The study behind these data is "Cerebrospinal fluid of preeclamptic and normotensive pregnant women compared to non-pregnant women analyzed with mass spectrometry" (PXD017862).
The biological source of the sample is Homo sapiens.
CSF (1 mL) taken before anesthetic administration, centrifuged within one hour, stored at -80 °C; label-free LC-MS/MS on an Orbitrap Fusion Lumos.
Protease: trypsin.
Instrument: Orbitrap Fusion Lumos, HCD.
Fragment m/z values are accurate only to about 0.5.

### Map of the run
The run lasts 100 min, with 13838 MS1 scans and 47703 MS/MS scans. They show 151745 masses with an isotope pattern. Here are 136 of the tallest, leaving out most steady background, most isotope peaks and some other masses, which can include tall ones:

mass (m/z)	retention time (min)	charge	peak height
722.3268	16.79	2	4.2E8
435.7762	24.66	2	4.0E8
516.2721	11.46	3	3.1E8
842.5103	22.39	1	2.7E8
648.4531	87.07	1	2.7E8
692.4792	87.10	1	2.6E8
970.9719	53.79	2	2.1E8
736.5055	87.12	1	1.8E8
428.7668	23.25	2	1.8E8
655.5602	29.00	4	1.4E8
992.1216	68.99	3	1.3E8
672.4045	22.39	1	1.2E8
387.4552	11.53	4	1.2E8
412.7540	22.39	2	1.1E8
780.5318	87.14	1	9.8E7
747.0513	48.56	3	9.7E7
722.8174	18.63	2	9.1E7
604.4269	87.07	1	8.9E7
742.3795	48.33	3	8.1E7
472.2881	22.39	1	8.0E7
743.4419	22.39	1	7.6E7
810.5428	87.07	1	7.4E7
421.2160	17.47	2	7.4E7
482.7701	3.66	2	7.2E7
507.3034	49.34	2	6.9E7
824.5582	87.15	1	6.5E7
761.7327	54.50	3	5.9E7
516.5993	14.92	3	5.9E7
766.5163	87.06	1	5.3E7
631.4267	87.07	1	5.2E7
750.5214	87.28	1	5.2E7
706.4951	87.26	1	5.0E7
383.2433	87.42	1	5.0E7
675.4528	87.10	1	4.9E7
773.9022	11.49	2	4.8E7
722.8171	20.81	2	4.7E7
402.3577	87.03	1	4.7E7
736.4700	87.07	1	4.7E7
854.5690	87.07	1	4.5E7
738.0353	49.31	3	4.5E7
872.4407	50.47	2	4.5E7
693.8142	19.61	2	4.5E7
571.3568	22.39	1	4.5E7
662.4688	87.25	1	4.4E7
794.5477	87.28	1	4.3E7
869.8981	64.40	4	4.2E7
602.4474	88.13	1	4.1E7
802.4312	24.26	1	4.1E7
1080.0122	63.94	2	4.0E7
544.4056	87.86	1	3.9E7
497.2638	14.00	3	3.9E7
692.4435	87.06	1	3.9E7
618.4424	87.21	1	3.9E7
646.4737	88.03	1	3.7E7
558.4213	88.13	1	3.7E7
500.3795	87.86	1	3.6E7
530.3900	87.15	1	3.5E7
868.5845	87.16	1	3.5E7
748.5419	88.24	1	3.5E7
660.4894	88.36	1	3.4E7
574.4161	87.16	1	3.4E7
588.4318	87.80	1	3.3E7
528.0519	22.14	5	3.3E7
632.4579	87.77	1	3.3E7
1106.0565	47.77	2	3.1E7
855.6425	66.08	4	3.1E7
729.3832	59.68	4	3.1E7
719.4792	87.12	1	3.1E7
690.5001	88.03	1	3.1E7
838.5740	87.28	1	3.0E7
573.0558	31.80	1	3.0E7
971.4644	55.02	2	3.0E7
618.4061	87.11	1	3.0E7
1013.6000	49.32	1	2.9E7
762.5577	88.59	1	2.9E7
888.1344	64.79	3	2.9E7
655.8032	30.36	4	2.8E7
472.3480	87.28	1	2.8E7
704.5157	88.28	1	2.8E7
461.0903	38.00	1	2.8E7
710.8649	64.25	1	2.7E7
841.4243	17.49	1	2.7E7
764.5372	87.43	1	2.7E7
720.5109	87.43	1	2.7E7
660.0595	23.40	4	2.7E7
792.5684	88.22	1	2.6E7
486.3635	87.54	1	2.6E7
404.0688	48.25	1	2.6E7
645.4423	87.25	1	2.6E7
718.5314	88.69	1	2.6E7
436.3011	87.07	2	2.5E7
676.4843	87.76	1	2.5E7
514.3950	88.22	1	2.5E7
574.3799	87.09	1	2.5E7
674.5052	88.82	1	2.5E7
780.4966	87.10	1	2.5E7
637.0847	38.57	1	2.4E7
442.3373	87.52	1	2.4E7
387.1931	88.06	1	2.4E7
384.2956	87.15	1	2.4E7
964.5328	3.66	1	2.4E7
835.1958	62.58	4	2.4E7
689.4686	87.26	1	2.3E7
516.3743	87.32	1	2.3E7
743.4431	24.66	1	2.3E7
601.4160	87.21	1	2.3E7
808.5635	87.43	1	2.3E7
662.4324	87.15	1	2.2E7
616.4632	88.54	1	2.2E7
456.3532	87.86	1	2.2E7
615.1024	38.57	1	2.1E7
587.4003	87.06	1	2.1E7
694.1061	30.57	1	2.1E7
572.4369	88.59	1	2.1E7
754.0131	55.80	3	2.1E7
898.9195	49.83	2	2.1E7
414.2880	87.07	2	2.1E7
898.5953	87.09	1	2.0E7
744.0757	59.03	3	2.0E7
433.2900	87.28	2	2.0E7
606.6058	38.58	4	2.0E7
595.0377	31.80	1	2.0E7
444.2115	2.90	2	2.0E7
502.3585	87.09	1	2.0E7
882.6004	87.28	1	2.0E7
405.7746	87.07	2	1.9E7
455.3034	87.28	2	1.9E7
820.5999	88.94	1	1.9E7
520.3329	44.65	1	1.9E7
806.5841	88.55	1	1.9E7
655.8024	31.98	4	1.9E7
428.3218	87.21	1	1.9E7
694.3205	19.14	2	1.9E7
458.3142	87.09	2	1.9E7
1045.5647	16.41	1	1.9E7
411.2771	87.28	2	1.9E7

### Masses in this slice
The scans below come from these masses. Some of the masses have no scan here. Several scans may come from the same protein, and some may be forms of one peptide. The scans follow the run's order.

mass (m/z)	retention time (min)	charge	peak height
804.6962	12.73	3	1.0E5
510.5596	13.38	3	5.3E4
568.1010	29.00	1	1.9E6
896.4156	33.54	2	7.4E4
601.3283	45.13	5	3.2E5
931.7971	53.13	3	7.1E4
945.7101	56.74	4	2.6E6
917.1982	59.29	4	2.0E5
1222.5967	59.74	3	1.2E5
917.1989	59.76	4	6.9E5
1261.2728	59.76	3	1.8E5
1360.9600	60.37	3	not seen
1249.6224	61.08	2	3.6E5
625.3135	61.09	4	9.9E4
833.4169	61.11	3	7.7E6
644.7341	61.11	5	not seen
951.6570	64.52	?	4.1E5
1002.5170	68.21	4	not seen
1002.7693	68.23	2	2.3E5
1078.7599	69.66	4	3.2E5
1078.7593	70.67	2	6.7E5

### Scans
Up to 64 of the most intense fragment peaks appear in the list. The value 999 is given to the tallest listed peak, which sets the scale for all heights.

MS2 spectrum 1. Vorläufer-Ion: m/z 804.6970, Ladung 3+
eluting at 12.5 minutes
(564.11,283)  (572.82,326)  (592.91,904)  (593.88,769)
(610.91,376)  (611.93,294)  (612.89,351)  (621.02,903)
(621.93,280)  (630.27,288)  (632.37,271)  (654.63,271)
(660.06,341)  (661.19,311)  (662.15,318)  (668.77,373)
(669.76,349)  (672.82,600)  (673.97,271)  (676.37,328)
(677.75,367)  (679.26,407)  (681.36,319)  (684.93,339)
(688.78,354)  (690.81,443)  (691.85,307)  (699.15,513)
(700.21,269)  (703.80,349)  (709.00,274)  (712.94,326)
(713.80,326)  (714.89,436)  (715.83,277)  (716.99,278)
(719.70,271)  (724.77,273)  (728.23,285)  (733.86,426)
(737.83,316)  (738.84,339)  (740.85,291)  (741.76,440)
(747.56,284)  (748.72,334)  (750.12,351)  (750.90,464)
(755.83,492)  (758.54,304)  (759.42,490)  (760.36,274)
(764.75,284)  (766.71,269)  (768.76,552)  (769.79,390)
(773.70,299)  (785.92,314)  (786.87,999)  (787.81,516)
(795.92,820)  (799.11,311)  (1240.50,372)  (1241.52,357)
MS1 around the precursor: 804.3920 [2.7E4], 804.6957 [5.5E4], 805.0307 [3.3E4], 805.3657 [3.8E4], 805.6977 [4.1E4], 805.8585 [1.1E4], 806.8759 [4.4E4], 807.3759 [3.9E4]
Best candidate: MATHQKDC[Carbamidomethyl]SLPYATESKEC[Carbamidomethyl]R, about even, 60%
Source protein: Fibulin-1 (FBLN1, P23142), if the peptide is right
Identified fragments: 621.02 y10++; 677.75 y11++; 679.26 y5; 716.99 b12++; 1240.50 y10; 1241.52 y10 13C

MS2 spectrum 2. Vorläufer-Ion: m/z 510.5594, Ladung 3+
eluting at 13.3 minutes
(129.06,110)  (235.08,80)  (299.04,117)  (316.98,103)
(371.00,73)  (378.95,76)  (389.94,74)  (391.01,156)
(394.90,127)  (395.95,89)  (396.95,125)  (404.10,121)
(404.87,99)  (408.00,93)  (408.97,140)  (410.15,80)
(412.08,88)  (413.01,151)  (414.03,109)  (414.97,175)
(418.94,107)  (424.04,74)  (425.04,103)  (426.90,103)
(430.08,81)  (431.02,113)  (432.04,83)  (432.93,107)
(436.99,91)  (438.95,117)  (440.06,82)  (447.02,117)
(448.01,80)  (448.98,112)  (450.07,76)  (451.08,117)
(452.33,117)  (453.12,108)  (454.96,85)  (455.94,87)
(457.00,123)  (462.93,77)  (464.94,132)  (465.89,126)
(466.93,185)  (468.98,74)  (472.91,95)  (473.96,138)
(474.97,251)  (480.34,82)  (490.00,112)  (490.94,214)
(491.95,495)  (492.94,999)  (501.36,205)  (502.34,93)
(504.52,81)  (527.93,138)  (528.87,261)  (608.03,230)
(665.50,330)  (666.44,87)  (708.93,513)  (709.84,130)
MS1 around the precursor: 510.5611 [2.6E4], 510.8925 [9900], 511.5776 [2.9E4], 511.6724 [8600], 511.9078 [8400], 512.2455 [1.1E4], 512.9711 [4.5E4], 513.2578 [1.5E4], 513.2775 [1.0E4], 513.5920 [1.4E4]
Best candidate: LSDSGRYDCEAASR, about even, 45%
Source protein: Neural cell adhesion molecule 2 (NCAM2, O15394), if the peptide is right
Identified fragments: 404.10 y4; 608.03 y11++; 665.50 y12++; 708.93 y13++

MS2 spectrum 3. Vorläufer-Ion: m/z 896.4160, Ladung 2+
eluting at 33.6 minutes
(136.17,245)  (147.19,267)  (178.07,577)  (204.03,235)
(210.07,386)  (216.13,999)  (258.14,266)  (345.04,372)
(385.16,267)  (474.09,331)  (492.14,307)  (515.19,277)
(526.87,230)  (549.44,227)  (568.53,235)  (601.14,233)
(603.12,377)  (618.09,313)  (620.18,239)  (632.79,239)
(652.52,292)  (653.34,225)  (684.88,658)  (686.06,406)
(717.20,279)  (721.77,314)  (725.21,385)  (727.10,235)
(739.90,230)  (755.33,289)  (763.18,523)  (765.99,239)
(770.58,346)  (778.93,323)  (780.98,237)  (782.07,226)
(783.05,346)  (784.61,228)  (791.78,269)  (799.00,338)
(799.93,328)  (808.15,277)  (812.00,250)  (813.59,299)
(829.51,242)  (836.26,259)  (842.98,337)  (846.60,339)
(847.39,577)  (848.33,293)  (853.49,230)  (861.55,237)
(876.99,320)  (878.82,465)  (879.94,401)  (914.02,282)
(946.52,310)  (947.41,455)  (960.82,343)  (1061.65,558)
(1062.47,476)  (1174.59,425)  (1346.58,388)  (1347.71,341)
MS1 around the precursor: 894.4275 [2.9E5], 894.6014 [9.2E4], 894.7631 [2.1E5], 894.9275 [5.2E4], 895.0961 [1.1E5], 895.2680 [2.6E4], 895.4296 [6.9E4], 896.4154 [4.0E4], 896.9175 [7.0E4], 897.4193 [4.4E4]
Best candidate: SQETGDLDVGGLQETDK, almost certain, 99%
Source protein: Fibulin-1 (FBLN1, P23142)
Identified fragments: 147.19 y1; 216.13 b2; 345.04 b3; 474.09 y9++; 492.14 y4; 601.14 b6-NH3; 618.09 b6; 620.18 y5; 829.51 y8-H2O or b8-NH3; 847.39 y8; 848.33 y8 13C; 946.52 y9; 1061.65 y10; 1062.47 y10 13C; 1174.59 y11; 1346.58 y13; 1347.71 y13 13C

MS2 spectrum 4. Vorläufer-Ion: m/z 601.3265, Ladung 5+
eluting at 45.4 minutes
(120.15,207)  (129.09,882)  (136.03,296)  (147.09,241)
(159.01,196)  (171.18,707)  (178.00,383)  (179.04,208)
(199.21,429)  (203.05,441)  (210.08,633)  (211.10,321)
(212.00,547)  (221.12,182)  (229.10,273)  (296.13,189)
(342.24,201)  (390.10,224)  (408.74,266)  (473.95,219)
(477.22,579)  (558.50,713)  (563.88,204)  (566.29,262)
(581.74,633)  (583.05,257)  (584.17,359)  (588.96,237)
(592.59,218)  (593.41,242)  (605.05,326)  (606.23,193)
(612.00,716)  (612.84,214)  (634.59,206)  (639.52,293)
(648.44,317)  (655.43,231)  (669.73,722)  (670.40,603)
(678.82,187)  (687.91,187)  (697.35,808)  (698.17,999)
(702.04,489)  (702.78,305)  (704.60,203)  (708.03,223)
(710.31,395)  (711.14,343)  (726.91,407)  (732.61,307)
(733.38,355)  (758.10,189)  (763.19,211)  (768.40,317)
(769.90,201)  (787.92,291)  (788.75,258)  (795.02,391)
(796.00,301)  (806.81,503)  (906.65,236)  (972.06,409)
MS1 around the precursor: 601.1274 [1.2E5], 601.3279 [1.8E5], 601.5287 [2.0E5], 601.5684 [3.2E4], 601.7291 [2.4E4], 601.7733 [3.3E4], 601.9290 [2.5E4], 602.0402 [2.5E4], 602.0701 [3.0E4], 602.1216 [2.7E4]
Best candidate: VVQGKEPAHLMSLFGGKPMIIYKGGTSR at M+1, about even, 50%; VVQ[Deamidated]GKEPAHLMSLFGGKPMIIYKGGTSR, less likely, 25%
Source protein: Gelsolin (GSN, P06396), if the peptide is right
Identified fragments, taking the likeliest candidate: 120.15 immonium F; 136.03 immonium Y; 171.18 a2; 199.21 b2; 473.95 b9++; 477.22 y5; 605.05 y17+++ or y6; 612.00 y11++; 639.52 b12++; 648.44 y18+++; 704.60 y13++; 708.03 b20+++; 733.38 y14++; 768.40 y7; 769.90 b14++; 787.92 y22+++; 806.81 y15++; 906.65 y17++; 972.06 y18++

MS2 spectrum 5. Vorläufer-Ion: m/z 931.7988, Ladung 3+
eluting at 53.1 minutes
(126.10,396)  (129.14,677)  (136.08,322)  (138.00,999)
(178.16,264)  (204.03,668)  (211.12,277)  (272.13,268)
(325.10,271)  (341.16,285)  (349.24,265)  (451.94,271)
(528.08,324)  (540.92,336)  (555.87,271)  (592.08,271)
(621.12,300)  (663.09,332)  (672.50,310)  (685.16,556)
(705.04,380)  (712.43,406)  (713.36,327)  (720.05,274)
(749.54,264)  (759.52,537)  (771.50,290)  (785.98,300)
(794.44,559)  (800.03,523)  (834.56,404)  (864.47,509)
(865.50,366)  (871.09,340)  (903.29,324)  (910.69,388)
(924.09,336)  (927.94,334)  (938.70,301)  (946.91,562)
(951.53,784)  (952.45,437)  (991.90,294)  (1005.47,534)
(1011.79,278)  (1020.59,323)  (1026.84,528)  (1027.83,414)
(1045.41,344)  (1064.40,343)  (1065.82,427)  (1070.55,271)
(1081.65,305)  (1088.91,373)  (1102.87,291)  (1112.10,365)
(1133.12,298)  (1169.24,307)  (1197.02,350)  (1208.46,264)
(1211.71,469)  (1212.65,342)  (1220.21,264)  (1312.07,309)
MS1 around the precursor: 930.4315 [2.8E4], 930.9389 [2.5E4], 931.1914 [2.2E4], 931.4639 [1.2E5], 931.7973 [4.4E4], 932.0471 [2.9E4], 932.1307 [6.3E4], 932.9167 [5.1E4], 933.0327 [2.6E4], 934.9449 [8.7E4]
Best candidate: LLTGAGGPWGPMGGGC[Carbamidomethyl]C[Carbamidomethyl]PPAIPATTAGLR, less likely, 25%
Source protein: Multiple epidermal growth factor-like domains protein 8 (MEGF8, Q7Z7M0), if the peptide is right
Identified fragments: 663.09 y13++; 771.50 y15++; 800.03 y16++; 1064.40 y21++; 1088.91 b23++

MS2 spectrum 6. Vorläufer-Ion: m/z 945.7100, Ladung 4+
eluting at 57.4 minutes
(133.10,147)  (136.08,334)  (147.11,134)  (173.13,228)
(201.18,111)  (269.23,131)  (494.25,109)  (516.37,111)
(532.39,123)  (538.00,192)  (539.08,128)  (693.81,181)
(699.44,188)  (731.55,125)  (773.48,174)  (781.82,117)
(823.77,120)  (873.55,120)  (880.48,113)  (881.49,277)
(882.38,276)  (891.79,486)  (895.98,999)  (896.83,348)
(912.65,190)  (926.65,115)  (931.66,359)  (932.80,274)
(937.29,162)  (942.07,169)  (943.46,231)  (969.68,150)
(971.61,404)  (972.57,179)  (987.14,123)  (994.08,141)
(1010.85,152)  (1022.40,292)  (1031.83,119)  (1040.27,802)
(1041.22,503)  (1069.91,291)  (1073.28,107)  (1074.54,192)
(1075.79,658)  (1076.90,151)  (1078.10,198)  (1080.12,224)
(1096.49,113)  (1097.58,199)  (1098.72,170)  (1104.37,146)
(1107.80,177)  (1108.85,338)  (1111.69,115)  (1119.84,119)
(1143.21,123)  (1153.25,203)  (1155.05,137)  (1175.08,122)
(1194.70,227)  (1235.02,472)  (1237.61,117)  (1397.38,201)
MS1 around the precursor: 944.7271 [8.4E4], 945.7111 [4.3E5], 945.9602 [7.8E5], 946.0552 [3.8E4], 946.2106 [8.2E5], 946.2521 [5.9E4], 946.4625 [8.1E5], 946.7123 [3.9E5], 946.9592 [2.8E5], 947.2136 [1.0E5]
Best candidate: SLGPNSC[Carbamidomethyl]SANGPGLYLIHGPNLYC[Carbamidomethyl]YSDVEKLNAAK, almost certain, 99%
Source protein: Hemopexin (HPX, P02790)
Identified fragments: 136.08 immonium Y; 147.11 y1; 173.13 a2; 201.18 b2; 494.25 y9++; 516.37 y5; 538.00 y10++; 693.81 y18+++; 699.44 y12++ or b7-NH3; 731.55 y19+++; 773.48 y7; 823.77 y21+++; 880.48 y23+++; 912.65 y24+++; 931.66 y25+++; 969.68 y26+++ or y9-H2O; 971.61 y17++; 1022.40 y28+++; 1040.27 y18++; 1074.54 y10; 1075.79 y29+++; 1096.49 y19++; 1153.25 y20++; 1175.08 y32+++; 1235.02 y21++; 1237.61 y11

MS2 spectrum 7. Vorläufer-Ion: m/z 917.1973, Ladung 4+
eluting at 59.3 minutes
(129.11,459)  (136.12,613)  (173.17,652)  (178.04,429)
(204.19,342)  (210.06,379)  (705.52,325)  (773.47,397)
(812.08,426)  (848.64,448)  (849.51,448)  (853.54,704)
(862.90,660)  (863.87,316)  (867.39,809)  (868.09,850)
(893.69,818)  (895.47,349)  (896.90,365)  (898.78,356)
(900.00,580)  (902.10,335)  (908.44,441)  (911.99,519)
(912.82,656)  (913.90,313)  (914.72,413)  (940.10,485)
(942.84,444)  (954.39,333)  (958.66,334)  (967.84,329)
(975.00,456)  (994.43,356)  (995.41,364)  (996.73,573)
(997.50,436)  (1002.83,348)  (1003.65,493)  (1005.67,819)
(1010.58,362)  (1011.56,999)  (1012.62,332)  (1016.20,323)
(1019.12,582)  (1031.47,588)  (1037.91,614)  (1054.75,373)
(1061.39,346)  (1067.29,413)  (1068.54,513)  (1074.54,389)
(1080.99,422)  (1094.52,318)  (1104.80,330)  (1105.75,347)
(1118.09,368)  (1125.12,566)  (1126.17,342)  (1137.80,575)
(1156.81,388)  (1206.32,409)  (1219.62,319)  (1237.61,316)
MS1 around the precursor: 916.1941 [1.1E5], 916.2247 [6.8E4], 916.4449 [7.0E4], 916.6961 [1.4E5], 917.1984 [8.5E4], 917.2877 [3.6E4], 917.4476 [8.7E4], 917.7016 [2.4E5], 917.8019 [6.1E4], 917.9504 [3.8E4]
Against scan 6, this peptide measures about 114.05 Da lighter. The peaks in common include that scan's y7, y10 and y11. Moved by the same mass, divided by the ion's charge: that scan's y25+++ to 893.69 (y24+++ here).
Best candidate: SLGPNSCSANGPGLYLIHGPNLYCYSDVEKLNAAK, highly likely, 90%
Source protein: Hemopexin (HPX, P02790)
Identified fragments: 129.11 y1-H2O; 136.12 immonium Y; 173.17 a2; 773.47 y7; 893.69 y24+++; 942.84 y17++; 1011.56 y18++; 1074.54 y10; 1104.80 y31+++; 1206.32 y21++; 1237.61 y11

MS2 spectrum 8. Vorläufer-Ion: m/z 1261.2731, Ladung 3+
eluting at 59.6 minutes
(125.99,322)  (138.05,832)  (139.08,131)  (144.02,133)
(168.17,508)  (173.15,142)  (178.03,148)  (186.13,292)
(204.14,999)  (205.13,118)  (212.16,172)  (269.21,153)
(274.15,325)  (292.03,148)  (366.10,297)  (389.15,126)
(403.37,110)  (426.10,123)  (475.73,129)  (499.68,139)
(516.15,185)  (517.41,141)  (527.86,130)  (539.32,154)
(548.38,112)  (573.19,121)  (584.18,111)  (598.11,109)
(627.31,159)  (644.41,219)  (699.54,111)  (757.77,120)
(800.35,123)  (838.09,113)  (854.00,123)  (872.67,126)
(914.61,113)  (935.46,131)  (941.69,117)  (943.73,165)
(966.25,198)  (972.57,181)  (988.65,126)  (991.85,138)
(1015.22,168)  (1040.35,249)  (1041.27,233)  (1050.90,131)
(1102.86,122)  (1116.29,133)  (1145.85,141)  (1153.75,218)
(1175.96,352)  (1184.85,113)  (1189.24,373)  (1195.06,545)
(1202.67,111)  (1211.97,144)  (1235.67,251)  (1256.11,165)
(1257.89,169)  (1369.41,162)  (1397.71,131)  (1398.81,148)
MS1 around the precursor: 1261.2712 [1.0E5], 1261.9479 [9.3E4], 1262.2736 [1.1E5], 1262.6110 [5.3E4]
Best candidate: SLGPNSC[Carbamidomethyl]SANGPGLYLIHGPN[Deamidated]LYC[Carbamidomethyl]YSDVEKLNAAK at M+1, more likely than not, 65%
Source protein: Hemopexin (HPX, P02790), if the peptide is right
Identified fragments: 173.15 a2; 403.37 y4; 516.15 y5; 539.32 b6-NH3; 627.31 y6-NH3; 644.41 y6; 699.54 y12++; 872.67 y8; 943.73 y16++; 1040.35 y18++; 1153.75 y20++; 1397.71 y12 or b26++

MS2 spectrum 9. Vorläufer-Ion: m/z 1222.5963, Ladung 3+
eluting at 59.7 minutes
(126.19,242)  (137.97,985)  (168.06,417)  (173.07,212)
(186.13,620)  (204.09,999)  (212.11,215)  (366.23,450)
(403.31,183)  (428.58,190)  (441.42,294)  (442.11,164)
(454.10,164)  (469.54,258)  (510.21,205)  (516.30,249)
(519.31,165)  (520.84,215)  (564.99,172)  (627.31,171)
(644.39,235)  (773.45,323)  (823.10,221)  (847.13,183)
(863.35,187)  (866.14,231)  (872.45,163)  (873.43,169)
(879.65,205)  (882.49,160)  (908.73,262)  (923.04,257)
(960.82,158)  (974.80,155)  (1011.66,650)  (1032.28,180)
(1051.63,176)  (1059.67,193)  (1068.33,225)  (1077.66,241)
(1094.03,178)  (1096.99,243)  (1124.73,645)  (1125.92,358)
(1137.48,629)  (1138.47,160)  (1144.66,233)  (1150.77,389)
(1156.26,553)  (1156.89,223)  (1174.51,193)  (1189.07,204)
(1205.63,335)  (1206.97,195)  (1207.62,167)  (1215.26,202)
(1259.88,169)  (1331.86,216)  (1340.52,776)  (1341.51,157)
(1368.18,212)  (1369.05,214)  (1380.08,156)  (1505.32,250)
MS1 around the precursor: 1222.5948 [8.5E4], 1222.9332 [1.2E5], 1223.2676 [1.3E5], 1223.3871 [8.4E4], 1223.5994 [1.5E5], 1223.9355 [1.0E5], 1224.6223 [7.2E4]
Best candidate: SLGPNSCSANGPGLYLIHGPNLYCYSDVEKLNAAK, highly likely, 90%
Source protein: Hemopexin (HPX, P02790)
Identified fragments: 173.07 a2; 403.31 y4; 516.30 y5; 627.31 y6-NH3; 644.39 y6; 773.45 y7; 823.10 b17++; 866.14 y15++; 872.45 y8; 882.49 b18-H2O++; 1011.66 y18++; 1124.73 y20++; 1156.26 y33+++; 1215.26 b24++; 1340.52 y12 or b26++; 1368.18 y25++

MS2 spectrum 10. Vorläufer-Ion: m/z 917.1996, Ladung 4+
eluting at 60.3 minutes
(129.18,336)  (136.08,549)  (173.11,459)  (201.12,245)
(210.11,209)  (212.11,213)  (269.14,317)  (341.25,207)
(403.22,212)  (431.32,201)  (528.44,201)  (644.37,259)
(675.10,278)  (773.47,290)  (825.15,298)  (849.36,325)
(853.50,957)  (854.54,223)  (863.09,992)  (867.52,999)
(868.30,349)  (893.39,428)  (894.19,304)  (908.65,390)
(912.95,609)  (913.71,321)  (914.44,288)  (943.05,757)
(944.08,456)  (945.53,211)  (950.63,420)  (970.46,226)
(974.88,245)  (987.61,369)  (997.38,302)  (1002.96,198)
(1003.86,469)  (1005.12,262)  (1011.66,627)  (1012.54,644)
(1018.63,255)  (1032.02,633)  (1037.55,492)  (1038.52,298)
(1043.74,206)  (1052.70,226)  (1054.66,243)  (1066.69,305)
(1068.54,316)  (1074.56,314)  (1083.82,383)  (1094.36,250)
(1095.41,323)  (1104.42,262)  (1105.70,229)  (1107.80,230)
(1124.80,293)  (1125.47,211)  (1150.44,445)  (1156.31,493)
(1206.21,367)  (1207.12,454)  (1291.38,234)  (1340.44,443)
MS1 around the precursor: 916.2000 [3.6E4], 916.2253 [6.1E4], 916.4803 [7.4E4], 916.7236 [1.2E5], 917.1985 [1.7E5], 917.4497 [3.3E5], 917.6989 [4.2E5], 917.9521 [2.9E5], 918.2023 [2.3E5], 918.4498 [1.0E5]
The same neutral mass as scan 9, at another charge. The peaks in common include that scan's y4, y6, y7, y18++ and y20++.
Best candidate: SLGPNSCSANGPGLYLIHGPNLYCYSDVEKLNAAK, almost certain, 99%
Source protein: Hemopexin (HPX, P02790)
Identified fragments: 129.18 y1-H2O; 136.08 immonium Y; 173.11 a2; 201.12 b2; 403.22 y4; 644.37 y6; 675.10 y18+++; 773.47 y7; 912.95 p-H2O++++; 914.44 b10-NH3 or y16++; 943.05 y17++; 950.63 y26+++; 970.46 b11-H2O or y9-NH3; 987.61 y9; 1011.66 y18++; 1037.55 y29+++; 1066.69 y30+++; 1074.56 y10; 1124.80 y20++; 1125.47 b13-NH3; 1150.44 b33+++; 1206.21 y21++; 1291.38 y23++; 1340.44 b26++ or y12

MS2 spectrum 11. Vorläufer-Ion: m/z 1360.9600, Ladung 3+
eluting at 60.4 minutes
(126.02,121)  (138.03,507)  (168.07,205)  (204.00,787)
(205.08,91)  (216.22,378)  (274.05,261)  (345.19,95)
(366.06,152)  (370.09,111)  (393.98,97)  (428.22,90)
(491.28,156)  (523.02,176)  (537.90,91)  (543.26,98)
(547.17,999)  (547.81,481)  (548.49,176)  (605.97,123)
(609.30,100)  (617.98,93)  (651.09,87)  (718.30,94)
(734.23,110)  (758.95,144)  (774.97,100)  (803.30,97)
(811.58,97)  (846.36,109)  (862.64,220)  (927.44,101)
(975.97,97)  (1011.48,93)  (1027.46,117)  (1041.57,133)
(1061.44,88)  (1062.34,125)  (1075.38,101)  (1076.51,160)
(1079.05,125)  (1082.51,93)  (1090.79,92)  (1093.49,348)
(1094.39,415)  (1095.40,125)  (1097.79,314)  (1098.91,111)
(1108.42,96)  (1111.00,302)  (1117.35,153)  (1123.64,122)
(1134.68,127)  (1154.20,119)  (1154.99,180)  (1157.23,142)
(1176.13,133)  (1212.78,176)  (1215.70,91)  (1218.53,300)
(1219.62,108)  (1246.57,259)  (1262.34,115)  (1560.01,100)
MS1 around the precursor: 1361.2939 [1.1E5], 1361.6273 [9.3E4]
Best candidate: SQETGDLDVGGLQETDKIIEVEEEQEDPYLNDRC[Carbamidomethyl]R at M+1, more likely than not, 65%; SQETGDLDVGGLQETDKIIEVEEEQ[Deamidated]EDPYLNDRC[Carbamidomethyl]R, less likely, 10%; SQETGDLDVGGLQETDKIIEVEEEQEDPYLN[Deamidated]DRC[Carbamidomethyl]R, less likely, 5%
Source protein: Fibulin-1 (FBLN1, P23142)
Identified fragments, taking the likeliest candidate: 168.07 y2++; 216.22 b2; 345.19 b3; 428.22 b4-H2O; 491.28 y3; 547.17 y8++; 846.36 b8; 862.64 y13++; 1076.51 y8-NH3; 1079.05 y27+++; 1093.49 y8; 1097.79 y17++; 1117.35 y28+++; 1154.20 y18++; 1218.53 y19++

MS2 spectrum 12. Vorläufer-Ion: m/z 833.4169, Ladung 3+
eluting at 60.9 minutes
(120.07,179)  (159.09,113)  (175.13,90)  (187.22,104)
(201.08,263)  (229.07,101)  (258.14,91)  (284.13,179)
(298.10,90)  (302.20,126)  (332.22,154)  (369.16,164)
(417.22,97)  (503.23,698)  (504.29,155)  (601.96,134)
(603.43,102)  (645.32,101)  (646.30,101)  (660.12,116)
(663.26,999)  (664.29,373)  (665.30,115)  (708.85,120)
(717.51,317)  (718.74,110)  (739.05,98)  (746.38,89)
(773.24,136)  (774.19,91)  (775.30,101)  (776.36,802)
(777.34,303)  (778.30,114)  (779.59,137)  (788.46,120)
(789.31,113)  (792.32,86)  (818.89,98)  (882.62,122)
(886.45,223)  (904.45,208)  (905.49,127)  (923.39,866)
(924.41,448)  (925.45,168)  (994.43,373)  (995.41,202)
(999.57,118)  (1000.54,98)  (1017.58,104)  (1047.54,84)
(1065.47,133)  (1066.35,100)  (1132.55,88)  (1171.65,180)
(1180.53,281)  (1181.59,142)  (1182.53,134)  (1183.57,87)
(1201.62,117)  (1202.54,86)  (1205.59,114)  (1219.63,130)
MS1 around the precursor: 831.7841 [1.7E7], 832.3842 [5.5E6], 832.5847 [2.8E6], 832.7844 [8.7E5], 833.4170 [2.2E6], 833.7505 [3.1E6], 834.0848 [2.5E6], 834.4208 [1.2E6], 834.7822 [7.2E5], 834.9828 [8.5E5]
Best candidate: EVGTPHGIILDSVDAAFIC[Carbamidomethyl]PGSSR, almost certain, 99%
Source protein: Hemopexin (HPX, P02790)
Identified fragments: 120.07 immonium F; 175.13 y1; 201.08 a2; 229.07 b2; 258.14 a3; 332.22 y6++ or y3-NH3; 369.16 b4-H2O; 503.23 y5; 504.29 y5 13C; 660.12 b13++; 663.26 y6; 664.29 y6 13C; 717.51 b14++; 776.36 y7; 777.34 y7 13C; 779.59 b16-H2O++; 788.46 b16++; 886.45 b9-H2O; 904.45 b9; 905.49 b9 13C; 923.39 y8; 924.41 y8 13C; 994.43 y9; 995.41 y9 13C; 1017.58 b10; 1065.47 y10; 1066.35 y10 13C; 1132.55 b11; 1180.53 y11; 1181.59 y11 13C; 1201.62 b12-H2O; 1202.54 b12-H2O 13C; 1219.63 b12

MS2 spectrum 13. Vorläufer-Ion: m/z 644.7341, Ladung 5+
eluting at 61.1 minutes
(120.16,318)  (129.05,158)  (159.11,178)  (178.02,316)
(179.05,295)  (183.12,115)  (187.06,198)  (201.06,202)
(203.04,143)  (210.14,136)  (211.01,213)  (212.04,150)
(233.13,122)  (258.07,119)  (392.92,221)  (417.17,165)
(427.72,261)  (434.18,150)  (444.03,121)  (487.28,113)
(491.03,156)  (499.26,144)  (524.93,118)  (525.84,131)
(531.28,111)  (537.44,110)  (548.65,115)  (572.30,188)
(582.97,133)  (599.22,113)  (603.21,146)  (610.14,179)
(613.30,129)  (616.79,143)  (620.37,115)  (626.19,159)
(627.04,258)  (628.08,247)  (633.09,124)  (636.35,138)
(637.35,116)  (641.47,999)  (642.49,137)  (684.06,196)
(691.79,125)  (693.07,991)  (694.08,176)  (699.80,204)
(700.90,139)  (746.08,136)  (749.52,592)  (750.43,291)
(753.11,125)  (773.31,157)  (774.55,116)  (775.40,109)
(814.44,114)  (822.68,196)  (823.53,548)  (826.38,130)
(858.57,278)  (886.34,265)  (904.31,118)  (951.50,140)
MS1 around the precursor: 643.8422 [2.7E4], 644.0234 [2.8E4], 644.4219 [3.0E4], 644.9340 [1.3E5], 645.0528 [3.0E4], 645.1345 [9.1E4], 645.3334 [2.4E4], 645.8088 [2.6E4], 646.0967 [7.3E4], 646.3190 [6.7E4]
Best candidate: EVGTPHGIILDSVDAAFICPGSSRLHIMAGR, highly likely, 90%
Source protein: Hemopexin (HPX, P02790)
Identified fragments: 120.16 immonium F; 201.06 a2; 211.01 b2-H2O; 258.07 a3; 417.17 y4-NH3; 434.18 y4; 603.21 b6-H2O; 693.07 y13++; 749.52 y14++; 753.11 b15++; 858.57 y16++; 951.50 y18++

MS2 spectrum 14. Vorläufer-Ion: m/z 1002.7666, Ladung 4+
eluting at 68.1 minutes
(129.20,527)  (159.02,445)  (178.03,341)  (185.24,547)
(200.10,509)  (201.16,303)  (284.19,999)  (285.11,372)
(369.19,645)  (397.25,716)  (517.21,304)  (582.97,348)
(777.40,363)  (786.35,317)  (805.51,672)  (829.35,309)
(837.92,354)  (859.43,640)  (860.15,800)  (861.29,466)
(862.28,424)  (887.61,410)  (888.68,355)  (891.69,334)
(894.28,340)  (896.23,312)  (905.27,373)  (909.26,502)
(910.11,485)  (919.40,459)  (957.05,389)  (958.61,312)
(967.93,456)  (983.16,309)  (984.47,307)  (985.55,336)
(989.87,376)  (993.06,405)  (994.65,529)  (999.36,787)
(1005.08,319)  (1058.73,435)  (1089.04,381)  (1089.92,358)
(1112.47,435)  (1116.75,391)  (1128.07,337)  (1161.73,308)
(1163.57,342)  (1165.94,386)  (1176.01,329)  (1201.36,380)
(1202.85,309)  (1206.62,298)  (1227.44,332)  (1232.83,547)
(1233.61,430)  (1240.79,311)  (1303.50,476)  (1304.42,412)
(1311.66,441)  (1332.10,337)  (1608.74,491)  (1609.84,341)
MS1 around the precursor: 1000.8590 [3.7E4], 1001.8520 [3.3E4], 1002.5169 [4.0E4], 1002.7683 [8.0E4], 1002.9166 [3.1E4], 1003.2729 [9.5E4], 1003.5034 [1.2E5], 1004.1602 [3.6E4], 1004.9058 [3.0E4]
Best candidate: AGALNSNDAFVLKTPSAAYLWVGTGASEAEKTGAQELLR at M+1, about even, 50%; AGALN[Deamidated]SNDAFVLKTPSAAYLWVGTGASEAEKTGAQELLR, less likely, 10%; AGALNSN[Deamidated]DAFVLKTPSAAYLWVGTGASEAEKTGAQELLR, less likely, 10%
Source protein: Gelsolin (GSN, P06396), if the peptide is right
Identified fragments, taking the likeliest candidate: 129.20 b2; 159.02 immonium W; 200.10 b3; 786.35 y7; 887.61 y8; 1058.73 y20++; 1089.04 y31+++; 1176.01 y22++; 1240.79 b37+++; 1303.50 y25++; 1332.10 b27++

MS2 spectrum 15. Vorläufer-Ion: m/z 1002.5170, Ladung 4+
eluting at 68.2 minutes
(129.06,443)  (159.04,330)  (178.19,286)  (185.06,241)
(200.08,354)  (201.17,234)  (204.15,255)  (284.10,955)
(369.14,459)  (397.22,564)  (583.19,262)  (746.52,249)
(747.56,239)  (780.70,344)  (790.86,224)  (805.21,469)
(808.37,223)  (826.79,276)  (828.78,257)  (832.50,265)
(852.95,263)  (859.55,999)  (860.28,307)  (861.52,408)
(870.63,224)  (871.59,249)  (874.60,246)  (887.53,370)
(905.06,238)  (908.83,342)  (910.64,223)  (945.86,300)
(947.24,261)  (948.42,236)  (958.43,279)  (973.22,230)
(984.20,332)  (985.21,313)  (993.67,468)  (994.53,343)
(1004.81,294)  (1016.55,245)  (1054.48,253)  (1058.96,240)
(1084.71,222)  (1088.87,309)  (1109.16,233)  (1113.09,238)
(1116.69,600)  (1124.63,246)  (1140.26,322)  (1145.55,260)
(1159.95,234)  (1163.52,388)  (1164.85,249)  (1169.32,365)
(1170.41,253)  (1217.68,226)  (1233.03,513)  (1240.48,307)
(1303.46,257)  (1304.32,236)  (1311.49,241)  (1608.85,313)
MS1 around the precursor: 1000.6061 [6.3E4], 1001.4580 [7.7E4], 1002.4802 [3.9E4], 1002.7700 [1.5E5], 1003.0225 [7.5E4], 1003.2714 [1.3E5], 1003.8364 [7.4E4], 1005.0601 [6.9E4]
Best candidate: AGALNSNDAFVLKTPSAAYLWVGTGASEAEKTGAQELLR, highly likely, 90%
Source protein: Gelsolin (GSN, P06396)
Identified fragments: 129.06 b2; 159.04 immonium W; 200.08 b3; 780.70 y15++; 859.55 y17++; 887.53 y8; 945.86 y27+++; 1016.55 y29+++; 1058.96 y20++; 1088.87 y31+++; 1140.26 y21++; 1145.55 b22++ or a12; 1303.46 y25++

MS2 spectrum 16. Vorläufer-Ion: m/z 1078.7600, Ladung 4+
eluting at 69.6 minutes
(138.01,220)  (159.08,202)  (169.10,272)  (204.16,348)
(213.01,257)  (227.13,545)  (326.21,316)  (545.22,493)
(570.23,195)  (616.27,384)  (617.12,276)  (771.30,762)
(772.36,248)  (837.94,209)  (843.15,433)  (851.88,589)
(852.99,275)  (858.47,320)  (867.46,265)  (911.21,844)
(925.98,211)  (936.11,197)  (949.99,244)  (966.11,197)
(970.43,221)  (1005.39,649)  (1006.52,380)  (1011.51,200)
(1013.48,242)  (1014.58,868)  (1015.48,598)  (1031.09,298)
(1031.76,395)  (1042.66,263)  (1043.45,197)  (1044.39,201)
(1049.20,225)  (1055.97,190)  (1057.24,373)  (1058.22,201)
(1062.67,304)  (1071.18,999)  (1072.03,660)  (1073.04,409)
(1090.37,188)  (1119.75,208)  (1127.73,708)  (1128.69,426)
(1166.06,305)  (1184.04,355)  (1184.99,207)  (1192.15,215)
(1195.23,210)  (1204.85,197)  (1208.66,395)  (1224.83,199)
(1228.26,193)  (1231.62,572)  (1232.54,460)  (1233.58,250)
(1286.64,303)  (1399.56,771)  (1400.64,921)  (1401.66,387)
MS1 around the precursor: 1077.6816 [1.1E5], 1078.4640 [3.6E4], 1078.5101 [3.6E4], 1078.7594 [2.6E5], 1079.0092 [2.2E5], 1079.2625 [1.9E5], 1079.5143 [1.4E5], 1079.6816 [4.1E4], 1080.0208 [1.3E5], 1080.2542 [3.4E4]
Best candidate: YRLHDN[Deamidated]QNGWSGDSAPVELILSDETLPAPEFSPEPESGR at M+1, more likely than not, 70%; YRLHDNQ[Deamidated]NGWSGDSAPVELILSDETLPAPEFSPEPESGR at M+1, less likely, 20%
Source protein: Alpha-1B-glycoprotein (A1BG, P04217)
Identified fragments, taking the likeliest candidate: 159.08 immonium W; 545.22 y5; 570.23 b4; 616.27 y11++; 771.30 y7; 851.88 b15++; 858.47 y8; 949.99 b17++; 1005.39 y9; 1006.52 y9 13C; 1014.58 b18++; 1071.18 b19++; 1127.73 b20++; 1184.04 b21++; 1231.62 y11; 1232.54 y11 13C; 1399.56 y13; 1400.64 b25++

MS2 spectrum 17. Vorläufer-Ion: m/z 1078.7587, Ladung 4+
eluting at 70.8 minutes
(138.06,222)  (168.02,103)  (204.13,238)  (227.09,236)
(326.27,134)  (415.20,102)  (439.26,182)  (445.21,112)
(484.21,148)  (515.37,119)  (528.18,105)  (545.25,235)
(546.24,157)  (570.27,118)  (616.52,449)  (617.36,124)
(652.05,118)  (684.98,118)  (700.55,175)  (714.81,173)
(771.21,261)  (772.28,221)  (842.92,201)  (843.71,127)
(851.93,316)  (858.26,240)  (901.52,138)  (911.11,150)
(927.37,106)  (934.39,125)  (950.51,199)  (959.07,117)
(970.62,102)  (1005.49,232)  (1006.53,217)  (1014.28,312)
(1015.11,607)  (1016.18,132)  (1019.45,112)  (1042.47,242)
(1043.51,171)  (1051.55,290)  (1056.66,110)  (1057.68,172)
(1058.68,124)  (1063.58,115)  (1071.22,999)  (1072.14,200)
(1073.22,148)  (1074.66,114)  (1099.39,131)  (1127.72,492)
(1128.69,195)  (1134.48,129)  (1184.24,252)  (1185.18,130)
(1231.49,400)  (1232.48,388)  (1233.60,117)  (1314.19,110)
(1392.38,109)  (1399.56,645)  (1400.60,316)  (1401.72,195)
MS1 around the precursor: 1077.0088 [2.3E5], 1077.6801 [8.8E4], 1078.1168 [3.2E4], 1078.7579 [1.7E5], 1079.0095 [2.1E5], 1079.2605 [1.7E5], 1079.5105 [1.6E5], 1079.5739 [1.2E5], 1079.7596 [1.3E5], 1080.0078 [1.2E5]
Best candidate: YRLHDN[Deamidated]QNGWSGDSAPVELILSDETLPAPEFSPEPESGR at M+1, about even, 60%; YRLHDNQ[Deamidated]NGWSGDSAPVELILSDETLPAPEFSPEPESGR at M+1, less likely, 15%; YRLHDNQ[Deamidated]N[Deamidated]GWSGDSAPVELILSDETLPAPEFSPEPESGR, less likely, 5%
Source protein: Alpha-1B-glycoprotein (A1BG, P04217)
Identified fragments, taking the likeliest candidate: 415.20 b3-H2O; 528.18 y5-NH3; 545.25 y5; 570.27 b4; 616.52 y11++; 700.55 y13++; 771.21 y7; 851.93 b15++; 858.26 y8; 1005.49 y9; 1014.28 b18++; 1042.47 b8; 1043.51 b8 13C; 1071.22 b19++; 1099.39 b9; 1127.72 b20++; 1134.48 y10; 1184.24 b21++; 1231.49 y11; 1232.48 y11 13C; 1399.56 y13; 1400.60 y13 13C

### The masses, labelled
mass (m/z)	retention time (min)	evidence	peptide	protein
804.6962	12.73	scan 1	MATHQKDC[Carbamidomethyl]SLPYATESKEC[Carbamidomethyl]R (uncertain)	FBLN1, if the peptide is right
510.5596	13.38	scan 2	LSDSGRYDCEAASR (only a guess)	NCAM2, if the peptide is right
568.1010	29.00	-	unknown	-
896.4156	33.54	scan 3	SQETGDLDVGGLQETDK	FBLN1
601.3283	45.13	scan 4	VVQGKEPAHLMSLFGGKPMIIYKGGTSR at M+1 (uncertain)	GSN, if the peptide is right
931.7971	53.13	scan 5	LLTGAGGPWGPMGGGC[Carbamidomethyl]C[Carbamidomethyl]PPAIPATTAGLR (only a guess)	MEGF8, if the peptide is right
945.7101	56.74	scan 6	SLGPNSC[Carbamidomethyl]SANGPGLYLIHGPNLYC[Carbamidomethyl]YSDVEKLNAAK	HPX
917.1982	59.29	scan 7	SLGPNSCSANGPGLYLIHGPNLYCYSDVEKLNAAK	HPX
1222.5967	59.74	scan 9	SLGPNSCSANGPGLYLIHGPNLYCYSDVEKLNAAK	HPX
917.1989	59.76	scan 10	SLGPNSCSANGPGLYLIHGPNLYCYSDVEKLNAAK	HPX
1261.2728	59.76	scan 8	SLGPNSC[Carbamidomethyl]SANGPGLYLIHGPN[Deamidated]LYC[Carbamidomethyl]YSDVEKLNAAK at M+1 (uncertain)	HPX, if the peptide is right
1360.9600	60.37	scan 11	SQETGDLDVGGLQETDKIIEVEEEQEDPYLNDRC[Carbamidomethyl]R at M+1 (modification uncertain)	FBLN1
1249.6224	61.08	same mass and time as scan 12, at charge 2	EVGTPHGIILDSVDAAFIC[Carbamidomethyl]PGSSR	HPX
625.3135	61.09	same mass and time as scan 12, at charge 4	EVGTPHGIILDSVDAAFIC[Carbamidomethyl]PGSSR	HPX
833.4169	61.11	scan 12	EVGTPHGIILDSVDAAFIC[Carbamidomethyl]PGSSR	HPX
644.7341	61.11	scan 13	EVGTPHGIILDSVDAAFICPGSSRLHIMAGR	HPX
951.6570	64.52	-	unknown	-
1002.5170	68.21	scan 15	AGALNSNDAFVLKTPSAAYLWVGTGASEAEKTGAQELLR	GSN
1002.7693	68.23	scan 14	AGALNSNDAFVLKTPSAAYLWVGTGASEAEKTGAQELLR at M+1 (only a guess)	GSN, if the peptide is right
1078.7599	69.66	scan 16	YRLHDN[Deamidated]QNGWSGDSAPVELILSDETLPAPEFSPEPESGR at M+1 (uncertain)	A1BG
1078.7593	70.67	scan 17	YRLHDN[Deamidated]QNGWSGDSAPVELILSDETLPAPEFSPEPESGR at M+1 (modification uncertain)	A1BG

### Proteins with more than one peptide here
- Scans 3 and 11: 2 peptides of Fibulin-1 (FBLN1, P23142). These scans cover residues 147-181 of its 703 residues. Scan 1 may belong here too.
- Scans 6, 7, 9, 10, 12 and 13: 3 peptides of Hemopexin (HPX, P02790). These scans cover residues 348-378 and 412-446 of its 462 residues. Scan 8 may belong here too.